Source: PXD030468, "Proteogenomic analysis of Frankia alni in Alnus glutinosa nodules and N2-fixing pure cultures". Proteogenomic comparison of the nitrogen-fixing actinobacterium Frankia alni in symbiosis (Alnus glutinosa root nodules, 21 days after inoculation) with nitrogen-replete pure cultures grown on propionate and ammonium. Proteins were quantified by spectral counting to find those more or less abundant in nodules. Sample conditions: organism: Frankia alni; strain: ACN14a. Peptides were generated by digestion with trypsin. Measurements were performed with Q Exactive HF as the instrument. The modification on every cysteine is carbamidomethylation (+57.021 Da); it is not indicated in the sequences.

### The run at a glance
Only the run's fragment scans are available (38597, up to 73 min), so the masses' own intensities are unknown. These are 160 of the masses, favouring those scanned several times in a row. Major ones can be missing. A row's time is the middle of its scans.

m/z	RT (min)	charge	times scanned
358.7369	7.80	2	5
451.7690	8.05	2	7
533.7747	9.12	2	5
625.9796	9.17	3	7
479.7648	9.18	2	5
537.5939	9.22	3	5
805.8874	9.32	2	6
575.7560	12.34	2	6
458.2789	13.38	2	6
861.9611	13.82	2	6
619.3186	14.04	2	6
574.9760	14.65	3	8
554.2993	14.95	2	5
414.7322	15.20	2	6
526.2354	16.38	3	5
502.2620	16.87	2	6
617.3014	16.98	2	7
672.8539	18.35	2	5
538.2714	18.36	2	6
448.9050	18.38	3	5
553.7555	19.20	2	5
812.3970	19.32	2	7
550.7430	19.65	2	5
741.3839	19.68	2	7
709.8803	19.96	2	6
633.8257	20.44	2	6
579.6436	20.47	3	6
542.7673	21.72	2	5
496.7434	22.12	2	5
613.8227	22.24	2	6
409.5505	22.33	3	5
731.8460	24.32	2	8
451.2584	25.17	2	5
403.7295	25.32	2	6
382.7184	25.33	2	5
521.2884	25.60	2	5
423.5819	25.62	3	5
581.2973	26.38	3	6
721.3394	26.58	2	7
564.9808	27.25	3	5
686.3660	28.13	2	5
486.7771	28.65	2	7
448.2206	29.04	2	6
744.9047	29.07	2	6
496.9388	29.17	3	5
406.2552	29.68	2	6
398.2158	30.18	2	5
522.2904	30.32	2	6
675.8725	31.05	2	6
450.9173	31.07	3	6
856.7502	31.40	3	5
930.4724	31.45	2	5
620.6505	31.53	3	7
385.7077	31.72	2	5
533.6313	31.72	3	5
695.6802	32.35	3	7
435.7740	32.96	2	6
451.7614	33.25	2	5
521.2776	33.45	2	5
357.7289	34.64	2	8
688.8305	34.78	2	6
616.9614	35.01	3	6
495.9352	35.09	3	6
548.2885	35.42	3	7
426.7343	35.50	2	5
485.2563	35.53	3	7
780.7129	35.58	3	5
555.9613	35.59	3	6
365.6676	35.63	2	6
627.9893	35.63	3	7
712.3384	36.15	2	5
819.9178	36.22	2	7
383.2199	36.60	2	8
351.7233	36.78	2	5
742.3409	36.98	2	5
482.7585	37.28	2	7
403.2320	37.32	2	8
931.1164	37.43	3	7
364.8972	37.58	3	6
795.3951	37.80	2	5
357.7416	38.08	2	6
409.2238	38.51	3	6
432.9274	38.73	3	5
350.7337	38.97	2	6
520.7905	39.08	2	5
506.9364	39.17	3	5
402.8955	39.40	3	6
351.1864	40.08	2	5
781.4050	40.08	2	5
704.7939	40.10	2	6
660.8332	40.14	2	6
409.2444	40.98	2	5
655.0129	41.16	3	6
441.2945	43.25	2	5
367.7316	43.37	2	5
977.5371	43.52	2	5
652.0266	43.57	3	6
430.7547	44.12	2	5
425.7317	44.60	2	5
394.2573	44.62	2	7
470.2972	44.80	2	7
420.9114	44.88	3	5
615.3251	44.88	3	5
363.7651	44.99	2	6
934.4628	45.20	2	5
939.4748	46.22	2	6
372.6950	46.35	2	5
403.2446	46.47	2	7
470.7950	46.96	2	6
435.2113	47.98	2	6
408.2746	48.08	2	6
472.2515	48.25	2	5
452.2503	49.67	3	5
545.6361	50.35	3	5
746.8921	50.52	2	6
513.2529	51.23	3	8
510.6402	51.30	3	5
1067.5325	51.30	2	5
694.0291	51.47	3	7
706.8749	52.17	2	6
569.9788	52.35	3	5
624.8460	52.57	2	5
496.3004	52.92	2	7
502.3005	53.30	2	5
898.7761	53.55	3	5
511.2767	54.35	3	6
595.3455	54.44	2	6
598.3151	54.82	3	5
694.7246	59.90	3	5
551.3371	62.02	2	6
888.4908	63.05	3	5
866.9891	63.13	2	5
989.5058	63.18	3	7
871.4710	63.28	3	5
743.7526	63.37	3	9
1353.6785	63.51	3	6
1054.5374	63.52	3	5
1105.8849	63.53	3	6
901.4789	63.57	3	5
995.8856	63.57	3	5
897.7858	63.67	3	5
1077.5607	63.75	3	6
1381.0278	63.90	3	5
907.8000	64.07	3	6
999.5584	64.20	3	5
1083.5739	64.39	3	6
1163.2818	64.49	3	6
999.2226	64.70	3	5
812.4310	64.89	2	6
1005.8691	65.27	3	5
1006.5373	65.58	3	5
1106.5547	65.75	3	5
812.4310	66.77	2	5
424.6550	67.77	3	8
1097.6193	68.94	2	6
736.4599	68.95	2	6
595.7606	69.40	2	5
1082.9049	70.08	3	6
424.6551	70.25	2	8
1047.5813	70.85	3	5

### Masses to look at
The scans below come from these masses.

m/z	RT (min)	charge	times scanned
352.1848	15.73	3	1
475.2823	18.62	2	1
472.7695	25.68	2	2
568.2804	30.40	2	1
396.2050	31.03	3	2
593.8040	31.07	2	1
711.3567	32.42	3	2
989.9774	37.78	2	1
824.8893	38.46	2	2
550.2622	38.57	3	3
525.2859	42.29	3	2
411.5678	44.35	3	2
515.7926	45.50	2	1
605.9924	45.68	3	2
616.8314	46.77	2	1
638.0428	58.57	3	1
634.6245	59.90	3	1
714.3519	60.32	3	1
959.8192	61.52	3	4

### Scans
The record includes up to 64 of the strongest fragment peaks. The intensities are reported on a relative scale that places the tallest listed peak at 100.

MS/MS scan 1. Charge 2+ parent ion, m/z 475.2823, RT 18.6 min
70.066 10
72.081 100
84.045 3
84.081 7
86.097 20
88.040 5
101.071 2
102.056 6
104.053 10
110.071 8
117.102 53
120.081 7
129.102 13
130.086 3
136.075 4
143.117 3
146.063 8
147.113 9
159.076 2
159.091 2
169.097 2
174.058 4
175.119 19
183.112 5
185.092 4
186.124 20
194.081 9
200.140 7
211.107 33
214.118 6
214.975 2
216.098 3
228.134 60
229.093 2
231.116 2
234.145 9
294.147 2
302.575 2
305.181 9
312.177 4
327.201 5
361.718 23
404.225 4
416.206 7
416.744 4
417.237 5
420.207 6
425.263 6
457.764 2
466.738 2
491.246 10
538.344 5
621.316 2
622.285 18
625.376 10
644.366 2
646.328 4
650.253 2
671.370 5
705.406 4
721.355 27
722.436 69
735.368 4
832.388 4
Candidate peptides: {"VQPSIIHR": 0.95}
Peak assignments: 70.066 P immonium, 72.081 V immonium, 84.045 Q-NH3 immonium, 86.097 L/I immonium, 101.071 Q immonium, 110.071 H immonium, 175.119 y1, 185.092 internal-PS, 200.140 a2, 211.107 b2-NH3, 228.134 b2, 312.177 y2, 361.718 y6++, 416.744 y7-H2O++, 417.237 y7-NH3++, 425.263 y3, 538.344 y4, 625.376 y5, 705.406 y6-NH3, 722.436 y6

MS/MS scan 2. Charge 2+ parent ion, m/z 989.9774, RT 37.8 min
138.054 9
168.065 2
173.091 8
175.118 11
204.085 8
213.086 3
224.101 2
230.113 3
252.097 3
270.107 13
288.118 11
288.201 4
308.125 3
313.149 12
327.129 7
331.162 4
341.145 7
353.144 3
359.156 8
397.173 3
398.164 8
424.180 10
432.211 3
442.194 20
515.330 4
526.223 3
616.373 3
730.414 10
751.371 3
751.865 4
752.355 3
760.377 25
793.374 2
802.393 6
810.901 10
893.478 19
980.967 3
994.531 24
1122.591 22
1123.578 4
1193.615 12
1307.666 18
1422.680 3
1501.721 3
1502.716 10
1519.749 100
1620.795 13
Candidate peptides: {"ETGATPDNAQTYNTNLIR": 0.99}
Peak assignments: 173.091 internal-AT, 175.118 y1, 213.086 b2-H2O, 230.113 internal-QT, 270.107 b3-H2O, 288.118 b3, 288.201 y2, 327.129 internal-PDN, 331.162 a4, 341.145 b4-H2O, 359.156 b4, 398.164 internal-PDNA, 442.194 b5-H2O, 515.330 y4, 526.223 internal-PDNAQ, 616.373 y5, 730.414 y6, 751.371 y13-H2O++, 751.865 y13-NH3++, 760.377 y13++, 802.393 y14-NH3++, 810.901 y14++, 893.478 y7, 980.967 p-H2O++, 994.531 y8, 1122.591 y9, 1193.615 y10, 1307.666 y11, 1422.680 y12, 1501.721 y13-H2O, 1502.716 y13-NH3, 1519.749 y13, 1620.795 y14

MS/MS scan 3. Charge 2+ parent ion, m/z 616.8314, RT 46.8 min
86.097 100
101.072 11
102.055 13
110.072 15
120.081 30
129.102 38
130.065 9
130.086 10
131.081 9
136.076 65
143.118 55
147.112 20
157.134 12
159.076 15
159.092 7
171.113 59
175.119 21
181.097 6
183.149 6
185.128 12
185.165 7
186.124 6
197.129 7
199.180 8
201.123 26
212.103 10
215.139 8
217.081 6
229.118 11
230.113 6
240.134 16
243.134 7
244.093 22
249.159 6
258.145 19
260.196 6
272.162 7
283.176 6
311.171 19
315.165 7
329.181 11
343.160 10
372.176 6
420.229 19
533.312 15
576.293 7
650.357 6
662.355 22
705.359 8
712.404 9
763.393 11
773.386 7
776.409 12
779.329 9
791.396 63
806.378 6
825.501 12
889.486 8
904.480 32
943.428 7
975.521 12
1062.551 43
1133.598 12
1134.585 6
Candidate peptides: {"VASAIEELCLK": 0.99}
Peak assignments: 86.097 L/I immonium, 102.055 E immonium, 129.102 y1-H2O, 130.086 y1-NH3, 131.081 internal-AS-CO, 143.118 a2, 147.112 y1, 157.134 internal-AI-CO, 159.076 internal-AS, 171.113 b2, 185.128 internal-AI, 212.103 internal-ASA-H2O, 215.139 internal-IE-CO, 230.113 internal-ASA, 240.134 b3-H2O, 243.134 internal-IE, 258.145 b3, 260.196 y2, 272.162 internal-SAI, 311.171 b4-H2O, 329.181 b4, 372.176 internal-IEE, 420.229 y3, 533.312 y4, 662.355 y5, 773.386 y6-H2O, 791.396 y6, 904.480 y7, 975.521 y8, 1062.551 y9, 1133.598 y10

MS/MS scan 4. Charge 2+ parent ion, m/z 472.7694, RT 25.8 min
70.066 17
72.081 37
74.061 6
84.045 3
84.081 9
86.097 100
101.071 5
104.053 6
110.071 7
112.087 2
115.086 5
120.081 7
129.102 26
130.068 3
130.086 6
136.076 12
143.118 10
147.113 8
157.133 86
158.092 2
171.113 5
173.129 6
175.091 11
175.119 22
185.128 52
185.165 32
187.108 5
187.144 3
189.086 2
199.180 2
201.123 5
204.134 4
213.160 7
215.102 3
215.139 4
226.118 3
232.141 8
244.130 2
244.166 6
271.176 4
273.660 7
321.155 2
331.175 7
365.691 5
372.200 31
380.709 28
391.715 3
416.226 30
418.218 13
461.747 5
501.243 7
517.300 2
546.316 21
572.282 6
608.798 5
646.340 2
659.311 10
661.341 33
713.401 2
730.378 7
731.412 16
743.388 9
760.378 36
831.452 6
Candidate peptides: {"LAVDKWGR": 0.99}
Peak assignments: 72.081 V immonium, 84.081 K-NH3 immonium, 86.097 L/I immonium, 112.087 R-NH3 immonium, 143.118 internal-AV-CO, 157.133 a2, 158.092 y1-NH3, 171.113 internal-AV, 175.119 y1, 185.128 b2, 187.108 internal-VD-CO, 215.102 internal-VD, 232.141 y2, 244.130 internal-DK, 273.660 y4++, 331.175 y5++, 372.200 y6-NH3++, 380.709 y6++, 416.226 y7++, 418.218 y3, 546.316 y4, 661.341 y5, 713.401 b6, 743.388 y6-NH3, 831.452 y7

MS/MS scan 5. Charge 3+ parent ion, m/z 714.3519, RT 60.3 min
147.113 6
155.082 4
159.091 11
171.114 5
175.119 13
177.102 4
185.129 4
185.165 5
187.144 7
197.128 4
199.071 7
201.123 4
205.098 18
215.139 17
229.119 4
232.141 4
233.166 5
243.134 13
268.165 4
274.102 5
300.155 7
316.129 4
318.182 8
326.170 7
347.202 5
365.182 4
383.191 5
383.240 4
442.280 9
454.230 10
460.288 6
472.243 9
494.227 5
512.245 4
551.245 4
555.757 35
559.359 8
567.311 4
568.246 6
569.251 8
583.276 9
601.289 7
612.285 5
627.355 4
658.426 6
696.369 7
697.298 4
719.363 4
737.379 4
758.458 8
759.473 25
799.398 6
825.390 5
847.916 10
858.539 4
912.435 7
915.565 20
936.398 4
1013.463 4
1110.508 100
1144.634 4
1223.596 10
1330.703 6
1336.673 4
Candidate peptides: {"FGLEGAETLIPGMKEMFDR": 0.99}
Peak assignments: 155.082 internal-PG, 171.114 internal-GL, 175.119 y1, 177.102 a2, 187.144 internal-TL-CO, 197.128 internal-TL-H2O, 205.098 b2, 215.139 internal-TL, 243.134 internal-LE, 268.165 internal-IPG, 300.155 internal-GLE, 318.182 b3, 555.757 y9++, 568.246 y4, 697.298 y5, 719.363 y12++, 825.390 y6, 847.916 y15++, 912.435 y16++, 1013.463 y8, 1110.508 y9, 1223.596 y10, 1336.673 y11

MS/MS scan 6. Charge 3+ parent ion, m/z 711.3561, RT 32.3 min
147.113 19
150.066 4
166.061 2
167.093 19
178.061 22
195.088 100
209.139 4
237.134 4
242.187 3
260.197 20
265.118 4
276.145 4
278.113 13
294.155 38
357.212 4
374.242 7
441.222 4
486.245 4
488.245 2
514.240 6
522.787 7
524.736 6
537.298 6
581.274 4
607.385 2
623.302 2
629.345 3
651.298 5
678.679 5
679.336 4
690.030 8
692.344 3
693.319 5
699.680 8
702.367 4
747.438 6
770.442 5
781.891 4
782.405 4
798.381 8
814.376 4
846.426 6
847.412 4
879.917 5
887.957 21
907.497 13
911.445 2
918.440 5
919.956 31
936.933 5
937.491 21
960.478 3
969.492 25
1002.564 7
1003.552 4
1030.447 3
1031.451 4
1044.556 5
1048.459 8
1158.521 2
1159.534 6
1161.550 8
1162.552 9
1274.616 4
Candidate peptides: {"GHVFEEM(ox)QRPGTPLYNIK": 0.99}
Peak assignments: 147.113 y1, 167.093 a2, 195.088 b2, 209.139 internal-HV-CO, 237.134 internal-HV, 242.187 y2-H2O, 260.197 y2, 276.145 b3-H2O, 278.113 internal-YN, 294.155 b3, 357.212 y3-NH3, 374.242 y3, 441.222 b4, 537.298 y4, 693.319 b12++, 747.438 y6, 781.891 y13++, 798.381 b14++, 846.426 y14++, 879.917 b15++, 887.957 y15-CH4SO++, 911.445 y15-NH3++, 919.956 y15++, 936.933 b16++, 937.491 y16-CH4SO++, 960.478 y16-H2O++, 969.492 y16++, 1002.564 y9

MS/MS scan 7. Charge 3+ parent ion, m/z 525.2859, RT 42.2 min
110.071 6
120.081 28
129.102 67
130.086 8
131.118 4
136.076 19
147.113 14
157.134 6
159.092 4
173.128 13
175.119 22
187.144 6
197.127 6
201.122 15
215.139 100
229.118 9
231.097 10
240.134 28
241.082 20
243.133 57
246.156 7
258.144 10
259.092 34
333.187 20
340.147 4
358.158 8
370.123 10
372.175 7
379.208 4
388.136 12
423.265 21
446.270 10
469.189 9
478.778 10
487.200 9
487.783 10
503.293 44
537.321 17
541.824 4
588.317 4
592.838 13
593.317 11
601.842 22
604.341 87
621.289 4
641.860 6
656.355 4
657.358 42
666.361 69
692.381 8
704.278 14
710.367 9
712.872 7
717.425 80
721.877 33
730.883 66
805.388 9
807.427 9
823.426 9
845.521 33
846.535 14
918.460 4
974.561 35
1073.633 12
Candidate peptides: {"LEEEVIAMKERAR": 0.85}
Peak assignments: 175.119 y1, 201.122 internal-EV-CO, 215.139 a2, 229.118 internal-EV, 231.097 internal-EE-CO, 240.134 internal-KE-H2O, 241.082 internal-EE-H2O, 243.133 b2, 246.156 y2, 258.144 internal-KE, 259.092 internal-EE, 370.123 internal-EEE-H2O, 372.175 b3, 388.136 internal-EEE, 478.778 y8-H2O++, 487.783 y8++, 537.321 y9++, 592.838 y10-H2O++, 593.317 y10-NH3++, 601.842 y10++, 657.358 y11-H2O++, 666.361 y11++, 721.877 y12-H2O++, 730.883 y12++, 974.561 y8, 1073.633 y9

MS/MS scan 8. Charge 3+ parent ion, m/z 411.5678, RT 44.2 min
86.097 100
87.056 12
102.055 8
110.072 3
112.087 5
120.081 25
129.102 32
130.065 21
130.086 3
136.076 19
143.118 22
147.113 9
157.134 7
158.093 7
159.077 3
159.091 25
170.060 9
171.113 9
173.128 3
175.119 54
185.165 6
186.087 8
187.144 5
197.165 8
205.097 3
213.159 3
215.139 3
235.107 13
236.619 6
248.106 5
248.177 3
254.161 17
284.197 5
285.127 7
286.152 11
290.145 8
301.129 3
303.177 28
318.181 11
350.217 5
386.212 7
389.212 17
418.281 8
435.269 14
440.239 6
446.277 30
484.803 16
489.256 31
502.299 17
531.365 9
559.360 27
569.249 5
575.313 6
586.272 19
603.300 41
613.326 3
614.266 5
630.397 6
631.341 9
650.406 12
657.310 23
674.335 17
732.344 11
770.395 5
Candidate peptides: {"KFGLLANWQR": 0.99}
Peak assignments: 86.097 L/I immonium, 87.056 N immonium, 112.087 R-NH3 immonium, 120.081 F immonium, 143.118 internal-GL-CO, 158.093 y1-NH3, 159.091 W immonium, 171.113 internal-GL, 175.119 y1, 186.087 internal-AN, 205.097 internal-FG, 236.619 y3-NH3++, 248.177 a2, 284.197 internal-GLL, 286.152 y2-NH3, 301.129 internal-NW, 303.177 y2, 318.181 internal-FGL, 418.281 a4, 446.277 b4, 489.256 y3, 531.365 a5, 559.360 b5, 586.272 y4-NH3, 603.300 y4, 630.397 b6, 657.310 y5-NH3, 674.335 y5, 770.395 y6-NH3

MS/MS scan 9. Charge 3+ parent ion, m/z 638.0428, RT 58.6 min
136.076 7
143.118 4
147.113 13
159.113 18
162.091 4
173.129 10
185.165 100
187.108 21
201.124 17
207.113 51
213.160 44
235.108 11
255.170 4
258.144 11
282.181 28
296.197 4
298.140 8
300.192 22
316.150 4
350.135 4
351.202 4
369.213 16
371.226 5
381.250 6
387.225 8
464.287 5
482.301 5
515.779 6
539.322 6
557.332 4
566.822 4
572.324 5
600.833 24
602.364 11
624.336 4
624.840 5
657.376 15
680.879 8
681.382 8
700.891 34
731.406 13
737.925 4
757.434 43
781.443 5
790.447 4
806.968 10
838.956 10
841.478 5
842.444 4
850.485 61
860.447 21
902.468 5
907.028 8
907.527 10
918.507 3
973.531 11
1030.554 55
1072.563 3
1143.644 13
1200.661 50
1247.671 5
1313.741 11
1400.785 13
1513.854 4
Candidate peptides: unknown

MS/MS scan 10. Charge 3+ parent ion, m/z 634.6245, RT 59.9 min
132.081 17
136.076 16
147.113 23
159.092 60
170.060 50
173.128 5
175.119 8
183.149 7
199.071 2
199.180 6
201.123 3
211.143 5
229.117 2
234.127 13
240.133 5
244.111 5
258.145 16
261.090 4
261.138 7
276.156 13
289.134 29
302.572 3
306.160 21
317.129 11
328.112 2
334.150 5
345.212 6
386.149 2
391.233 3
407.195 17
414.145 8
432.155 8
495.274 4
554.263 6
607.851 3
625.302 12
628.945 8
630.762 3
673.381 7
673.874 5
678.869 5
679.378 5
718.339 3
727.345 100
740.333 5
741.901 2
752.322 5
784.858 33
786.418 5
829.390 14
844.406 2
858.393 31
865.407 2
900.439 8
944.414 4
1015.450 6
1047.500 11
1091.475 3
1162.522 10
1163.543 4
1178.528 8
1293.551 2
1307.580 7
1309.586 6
Candidate peptides: {"WFDPLRESMDAFMEK": 0.99}
Peak assignments: 147.113 y1, 159.092 W immonium, 183.149 internal-PL-CO, 211.143 internal-PL, 258.145 y2-H2O, 261.090 internal-ME, 276.156 y2, 306.160 a2, 334.150 b2, 407.195 y3, 554.263 y4, 625.302 y5, 628.945 p-NH3+++, 630.762 b10-NH3++, 718.339 y12-H2O++, 727.345 y12++, 740.333 y6, 784.858 y13++, 858.393 y14++, 1162.522 b9

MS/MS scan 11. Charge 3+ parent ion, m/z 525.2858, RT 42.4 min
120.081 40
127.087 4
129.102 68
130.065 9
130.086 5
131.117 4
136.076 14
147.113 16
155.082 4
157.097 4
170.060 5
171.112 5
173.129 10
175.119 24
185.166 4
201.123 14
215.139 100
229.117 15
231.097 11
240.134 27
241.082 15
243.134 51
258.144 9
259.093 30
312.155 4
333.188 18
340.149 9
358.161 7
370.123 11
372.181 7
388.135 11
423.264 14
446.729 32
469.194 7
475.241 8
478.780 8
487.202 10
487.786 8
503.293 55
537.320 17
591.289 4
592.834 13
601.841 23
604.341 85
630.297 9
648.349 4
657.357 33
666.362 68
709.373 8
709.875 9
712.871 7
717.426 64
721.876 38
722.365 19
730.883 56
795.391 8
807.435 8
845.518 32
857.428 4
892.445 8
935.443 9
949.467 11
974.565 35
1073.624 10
Same precursor as scan 7 and at about the same time. Shared peaks include scan 7's y1, y8, y8++, y9, y9++, y10++, y11++ and y12++.
Candidate peptides: {"LEEEVIAMKERAR": 0.75}
Peak assignments: 175.119 y1, 215.139 a2, 243.134 b2, 340.149 internal-EEV-H2O, 358.161 internal-EEV, 372.181 b3, 388.135 internal-EEE, 478.780 y8-H2O++, 487.786 y8++, 537.320 y9++, 592.834 y10-H2O++, 601.841 y10++, 657.357 y11-H2O++, 666.362 y11++, 721.876 y12-H2O++, 722.365 y12-NH3++, 730.883 y12++, 974.565 y8, 1073.624 y9

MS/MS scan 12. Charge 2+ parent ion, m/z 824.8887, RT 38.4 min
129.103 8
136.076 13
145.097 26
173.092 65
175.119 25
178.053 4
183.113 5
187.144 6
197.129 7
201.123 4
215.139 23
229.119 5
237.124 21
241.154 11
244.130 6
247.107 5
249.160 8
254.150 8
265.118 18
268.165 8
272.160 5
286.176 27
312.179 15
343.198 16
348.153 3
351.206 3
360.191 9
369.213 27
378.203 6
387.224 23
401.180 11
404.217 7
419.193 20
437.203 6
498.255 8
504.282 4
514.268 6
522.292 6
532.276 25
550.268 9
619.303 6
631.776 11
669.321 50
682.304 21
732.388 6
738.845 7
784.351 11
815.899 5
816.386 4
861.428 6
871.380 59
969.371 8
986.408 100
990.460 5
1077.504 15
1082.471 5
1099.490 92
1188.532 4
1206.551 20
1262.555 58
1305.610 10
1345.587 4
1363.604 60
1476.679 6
Candidate peptides: not identified

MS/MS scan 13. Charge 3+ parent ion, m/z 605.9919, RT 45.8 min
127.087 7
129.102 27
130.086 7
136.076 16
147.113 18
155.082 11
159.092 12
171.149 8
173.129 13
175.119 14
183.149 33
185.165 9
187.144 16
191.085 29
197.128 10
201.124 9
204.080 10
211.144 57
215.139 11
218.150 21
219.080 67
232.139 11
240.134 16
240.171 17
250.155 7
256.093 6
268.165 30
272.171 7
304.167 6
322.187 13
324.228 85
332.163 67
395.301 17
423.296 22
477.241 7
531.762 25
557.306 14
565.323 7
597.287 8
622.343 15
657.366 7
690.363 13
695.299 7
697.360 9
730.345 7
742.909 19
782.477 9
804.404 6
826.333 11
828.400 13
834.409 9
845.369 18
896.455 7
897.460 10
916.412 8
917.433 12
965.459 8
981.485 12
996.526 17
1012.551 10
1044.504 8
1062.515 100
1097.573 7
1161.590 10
Candidate peptides: {"M(ox)AIPLLVPHMNLHDAK": 0.99}
Peak assignments: 129.102 y1-H2O, 130.086 y1-NH3, 147.113 y1, 155.082 b2-CH4SO, 191.085 a2, 201.124 y2-NH3, 218.150 y2, 219.080 b2, 268.165 b3-CH4SO, 304.167 a3, 324.228 internal-IPL, 332.163 b3, 423.296 internal-PLLV, 531.762 y9++, 697.360 y6, 730.345 internal-PHMNLH, 742.909 y13++, 828.400 y7, 965.459 y8, 1044.504 y9-H2O, 1062.515 y9, 1161.590 y10

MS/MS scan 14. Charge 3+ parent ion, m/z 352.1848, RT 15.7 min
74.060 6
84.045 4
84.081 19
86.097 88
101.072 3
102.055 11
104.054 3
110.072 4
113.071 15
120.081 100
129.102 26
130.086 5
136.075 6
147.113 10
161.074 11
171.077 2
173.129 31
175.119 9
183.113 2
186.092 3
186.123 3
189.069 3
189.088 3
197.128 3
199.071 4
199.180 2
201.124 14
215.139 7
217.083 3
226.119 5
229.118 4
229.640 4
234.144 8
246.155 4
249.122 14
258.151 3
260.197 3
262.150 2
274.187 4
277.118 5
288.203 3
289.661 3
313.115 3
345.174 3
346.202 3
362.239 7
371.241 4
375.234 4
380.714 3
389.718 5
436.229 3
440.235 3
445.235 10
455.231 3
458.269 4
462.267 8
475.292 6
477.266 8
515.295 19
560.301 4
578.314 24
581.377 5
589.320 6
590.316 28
Candidate peptides: {"FESLTDKSK": 0.99}
Peak assignments: 74.060 y1++, 84.045 E-H2O immonium, 84.081 K-NH3 immonium, 86.097 L/I immonium, 102.055 E immonium, 120.081 F immonium, 129.102 y1-H2O, 130.086 y1-NH3, 147.113 y1, 173.129 internal-SL-CO, 183.113 internal-SL-H2O, 189.088 internal-ES-CO, 197.128 internal-LT-H2O, 199.071 internal-ES-H2O, 201.124 internal-SL, 215.139 internal-LT, 217.083 internal-ES, 234.144 y2, 249.122 a2, 277.118 b2, 289.661 y5++, 345.174 internal-TDK, 346.202 y6++, 362.239 y3, 380.714 y7-H2O++, 389.718 y7++, 445.235 y8-H2O++, 477.266 y4, 560.301 y5-H2O, 578.314 y5

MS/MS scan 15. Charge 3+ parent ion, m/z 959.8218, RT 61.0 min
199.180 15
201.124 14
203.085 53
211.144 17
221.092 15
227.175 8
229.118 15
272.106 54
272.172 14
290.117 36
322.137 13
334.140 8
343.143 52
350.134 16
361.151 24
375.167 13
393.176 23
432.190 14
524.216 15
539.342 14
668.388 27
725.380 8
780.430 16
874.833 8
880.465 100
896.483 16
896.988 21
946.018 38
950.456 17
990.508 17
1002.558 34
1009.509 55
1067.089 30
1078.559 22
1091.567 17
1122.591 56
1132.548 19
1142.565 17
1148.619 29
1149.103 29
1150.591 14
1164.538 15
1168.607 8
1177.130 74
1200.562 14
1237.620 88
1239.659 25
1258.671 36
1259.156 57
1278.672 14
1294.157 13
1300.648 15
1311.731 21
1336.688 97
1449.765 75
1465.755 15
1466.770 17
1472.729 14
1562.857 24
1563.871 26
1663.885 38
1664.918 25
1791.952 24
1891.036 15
Candidate peptides: {"AMSAYGYEIVQTLIVDIEPDEHVKR as its M+1 isotope": 0.99}
Peak assignments: 199.180 internal-LI-CO, 201.124 internal-DI-CO, 203.085 b2, 221.092 internal-YG, 227.175 internal-LI, 229.118 internal-DI, 272.106 b3-H2O, 290.117 b3, 322.137 internal-SAY, 343.143 b4-H2O, 350.134 internal-GYE, 361.151 b4, 524.216 b5, 539.342 y4, 668.388 y5, 725.380 y12++, 880.465 y7, 896.483 y15++, 896.988 y15++ isotope, 946.018 y16++, 1002.558 y17++, 1009.509 y8, 1067.089 y18++, 1122.591 y9, 1148.619 y19++, 1168.607 y20-NH3++, 1177.130 y20++, 1237.620 y10, 1258.671 y21++, 1294.157 y22++, 1336.688 y11, 1449.765 y12, 1562.857 y13, 1563.871 y13 isotope, 1663.885 y14, 1791.952 y15, 1891.036 y16

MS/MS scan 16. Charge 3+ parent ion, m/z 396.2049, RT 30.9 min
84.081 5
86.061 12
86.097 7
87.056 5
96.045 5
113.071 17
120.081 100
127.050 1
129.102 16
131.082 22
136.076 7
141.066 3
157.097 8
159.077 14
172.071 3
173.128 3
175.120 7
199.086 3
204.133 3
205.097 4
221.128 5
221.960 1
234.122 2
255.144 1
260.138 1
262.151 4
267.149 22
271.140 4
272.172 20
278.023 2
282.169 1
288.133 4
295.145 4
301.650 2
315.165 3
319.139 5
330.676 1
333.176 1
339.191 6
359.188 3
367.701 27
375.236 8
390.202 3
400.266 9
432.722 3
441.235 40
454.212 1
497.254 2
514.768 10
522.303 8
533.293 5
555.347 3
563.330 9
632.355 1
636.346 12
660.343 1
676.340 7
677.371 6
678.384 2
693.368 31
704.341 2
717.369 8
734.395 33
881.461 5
Candidate peptides: {"GTFFGNYKPR": 0.99}
Peak assignments: 84.081 K-NH3 immonium, 87.056 N immonium, 120.081 F immonium, 131.082 a2, 136.076 Y immonium, 141.066 b2-H2O, 159.077 b2, 172.071 internal-GN, 175.120 y1, 205.097 internal-FG, 255.144 y2-NH3, 267.149 internal-FF-CO, 272.172 y2, 282.169 y4++, 288.133 b3-H2O, 295.145 internal-FF, 319.139 internal-FGN, 330.676 y5-NH3++, 339.191 y5++, 359.188 y6-NH3++, 367.701 y6++, 390.202 p-H2O+++, 400.266 y3, 432.722 y7-NH3++, 441.235 y7++, 514.768 y8++, 563.330 y4, 660.343 y5-NH3, 677.371 y5, 717.369 y6-NH3, 734.395 y6, 881.461 y7

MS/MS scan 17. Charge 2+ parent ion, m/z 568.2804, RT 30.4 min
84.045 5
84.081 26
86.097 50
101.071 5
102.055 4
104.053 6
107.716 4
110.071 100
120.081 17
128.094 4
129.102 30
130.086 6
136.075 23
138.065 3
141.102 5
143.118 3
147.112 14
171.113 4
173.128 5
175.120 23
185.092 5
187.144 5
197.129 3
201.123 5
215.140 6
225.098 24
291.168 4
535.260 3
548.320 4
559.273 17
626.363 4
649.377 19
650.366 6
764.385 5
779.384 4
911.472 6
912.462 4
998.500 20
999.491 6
Candidate peptides: {"HSFDTPLYR": 0.95}
Peak assignments: 86.097 L/I immonium, 110.071 H immonium, 120.081 F immonium, 136.075 Y immonium, 175.120 y1, 225.098 b2, 548.320 y4, 559.273 p-H2O++, 649.377 y5, 764.385 y6, 911.472 y7, 998.500 y8

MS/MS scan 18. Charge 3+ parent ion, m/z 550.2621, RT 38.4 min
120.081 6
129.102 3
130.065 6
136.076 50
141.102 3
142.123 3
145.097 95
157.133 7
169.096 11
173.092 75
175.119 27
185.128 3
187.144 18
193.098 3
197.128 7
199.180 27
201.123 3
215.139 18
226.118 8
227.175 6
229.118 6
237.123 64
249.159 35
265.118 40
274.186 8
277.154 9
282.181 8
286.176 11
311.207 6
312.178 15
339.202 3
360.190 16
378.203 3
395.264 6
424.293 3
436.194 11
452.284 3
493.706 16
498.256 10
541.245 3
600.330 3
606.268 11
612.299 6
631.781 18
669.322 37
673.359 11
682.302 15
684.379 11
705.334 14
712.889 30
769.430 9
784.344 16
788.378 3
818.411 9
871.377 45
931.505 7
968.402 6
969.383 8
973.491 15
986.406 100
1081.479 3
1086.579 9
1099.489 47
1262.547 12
Candidate peptides: none found

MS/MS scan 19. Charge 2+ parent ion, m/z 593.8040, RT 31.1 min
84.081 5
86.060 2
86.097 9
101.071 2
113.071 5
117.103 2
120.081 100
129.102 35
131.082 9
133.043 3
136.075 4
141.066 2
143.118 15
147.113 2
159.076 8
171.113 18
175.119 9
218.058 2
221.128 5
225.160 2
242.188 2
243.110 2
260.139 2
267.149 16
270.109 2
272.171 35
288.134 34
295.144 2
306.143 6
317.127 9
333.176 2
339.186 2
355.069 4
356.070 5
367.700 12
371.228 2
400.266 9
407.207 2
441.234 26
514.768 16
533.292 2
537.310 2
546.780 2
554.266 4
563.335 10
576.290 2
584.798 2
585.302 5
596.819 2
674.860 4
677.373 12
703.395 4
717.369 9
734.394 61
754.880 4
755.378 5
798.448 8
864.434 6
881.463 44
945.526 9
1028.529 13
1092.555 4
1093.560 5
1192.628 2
Same neutral mass as scan 16, in a different charge state and at about the same time. Recurring here: scan 16's y4, y5, y5++, y6, y6++, y7, y7++ and y8++.
Candidate peptides: {"GTFFGNYKPR": 0.99}
Peak assignments: 84.081 K-NH3 immonium, 120.081 F immonium, 131.082 a2, 136.075 Y immonium, 141.066 b2-H2O, 159.076 b2, 175.119 y1, 267.149 internal-FF-CO, 272.171 y2, 288.134 b3-H2O, 295.144 internal-FF, 306.143 b3, 339.186 y5++, 367.700 y6++, 400.266 y3, 441.234 y7++, 514.768 y8++, 563.335 y4, 584.798 p-H2O++, 677.373 y5, 717.369 y6-NH3, 734.394 y6, 864.434 y7-NH3, 881.463 y7, 1028.529 y8

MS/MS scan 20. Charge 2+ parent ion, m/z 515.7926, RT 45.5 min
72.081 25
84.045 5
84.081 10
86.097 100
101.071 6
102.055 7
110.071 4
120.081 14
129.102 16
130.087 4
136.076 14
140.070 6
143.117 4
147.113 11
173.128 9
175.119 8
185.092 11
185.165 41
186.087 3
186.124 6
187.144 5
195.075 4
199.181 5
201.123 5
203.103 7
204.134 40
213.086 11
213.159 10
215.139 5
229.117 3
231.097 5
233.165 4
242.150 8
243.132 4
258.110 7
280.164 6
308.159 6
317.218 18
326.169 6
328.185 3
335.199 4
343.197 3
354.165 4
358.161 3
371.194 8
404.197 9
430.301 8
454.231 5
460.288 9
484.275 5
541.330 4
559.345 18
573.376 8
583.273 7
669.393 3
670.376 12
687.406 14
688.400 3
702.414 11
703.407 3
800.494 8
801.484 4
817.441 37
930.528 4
Candidate peptides: {"TELQEIIGK": 0.45, "TELQELIGK": 0.45}
I/L variants: identical fragment masses.
Peak assignments under the best match: 84.045 E-H2O immonium, 84.081 K-NH3 immonium, 86.097 L/I immonium, 101.071 Q immonium, 102.055 E immonium, 129.102 y1-H2O, 130.087 y1-NH3, 147.113 y1, 186.124 y2-H2O, 203.103 a2, 204.134 y2, 213.086 b2-H2O, 215.139 internal-EL-CO, 231.097 b2, 242.150 internal-LQ, 243.132 internal-EL, 258.110 internal-QE, 317.218 y3, 326.169 b3-H2O, 335.199 y6-H2O++, 371.194 internal-ELQ, 430.301 y4, 454.231 b4-H2O, 484.275 internal-LQEI, 541.330 y5-H2O, 559.345 y5, 583.273 b5-H2O, 669.393 y6-H2O, 670.376 y6-NH3, 687.406 y6, 800.494 y7

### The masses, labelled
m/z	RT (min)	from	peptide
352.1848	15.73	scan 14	FESLTDKSK
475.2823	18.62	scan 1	VQPSIIHR
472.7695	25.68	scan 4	LAVDKWGR
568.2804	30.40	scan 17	HSFDTPLYR
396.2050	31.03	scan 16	GTFFGNYKPR
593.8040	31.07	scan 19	GTFFGNYKPR
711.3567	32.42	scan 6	GHVFEEM(ox)QRPGTPLYNIK
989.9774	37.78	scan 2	ETGATPDNAQTYNTNLIR
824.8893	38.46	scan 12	unassigned
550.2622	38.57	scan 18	unassigned
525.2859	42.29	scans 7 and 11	LEEEVIAMKERAR
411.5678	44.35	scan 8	KFGLLANWQR
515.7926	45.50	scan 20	TELQEIIGK (I or L uncertain)
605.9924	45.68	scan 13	M(ox)AIPLLVPHMNLHDAK
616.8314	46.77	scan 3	VASAIEELCLK
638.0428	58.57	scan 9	unassigned
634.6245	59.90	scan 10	WFDPLRESMDAFMEK
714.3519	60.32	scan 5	FGLEGAETLIPGMKEMFDR
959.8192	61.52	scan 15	AMSAYGYEIVQTLIVDIEPDEHVKR as its M+1 isotope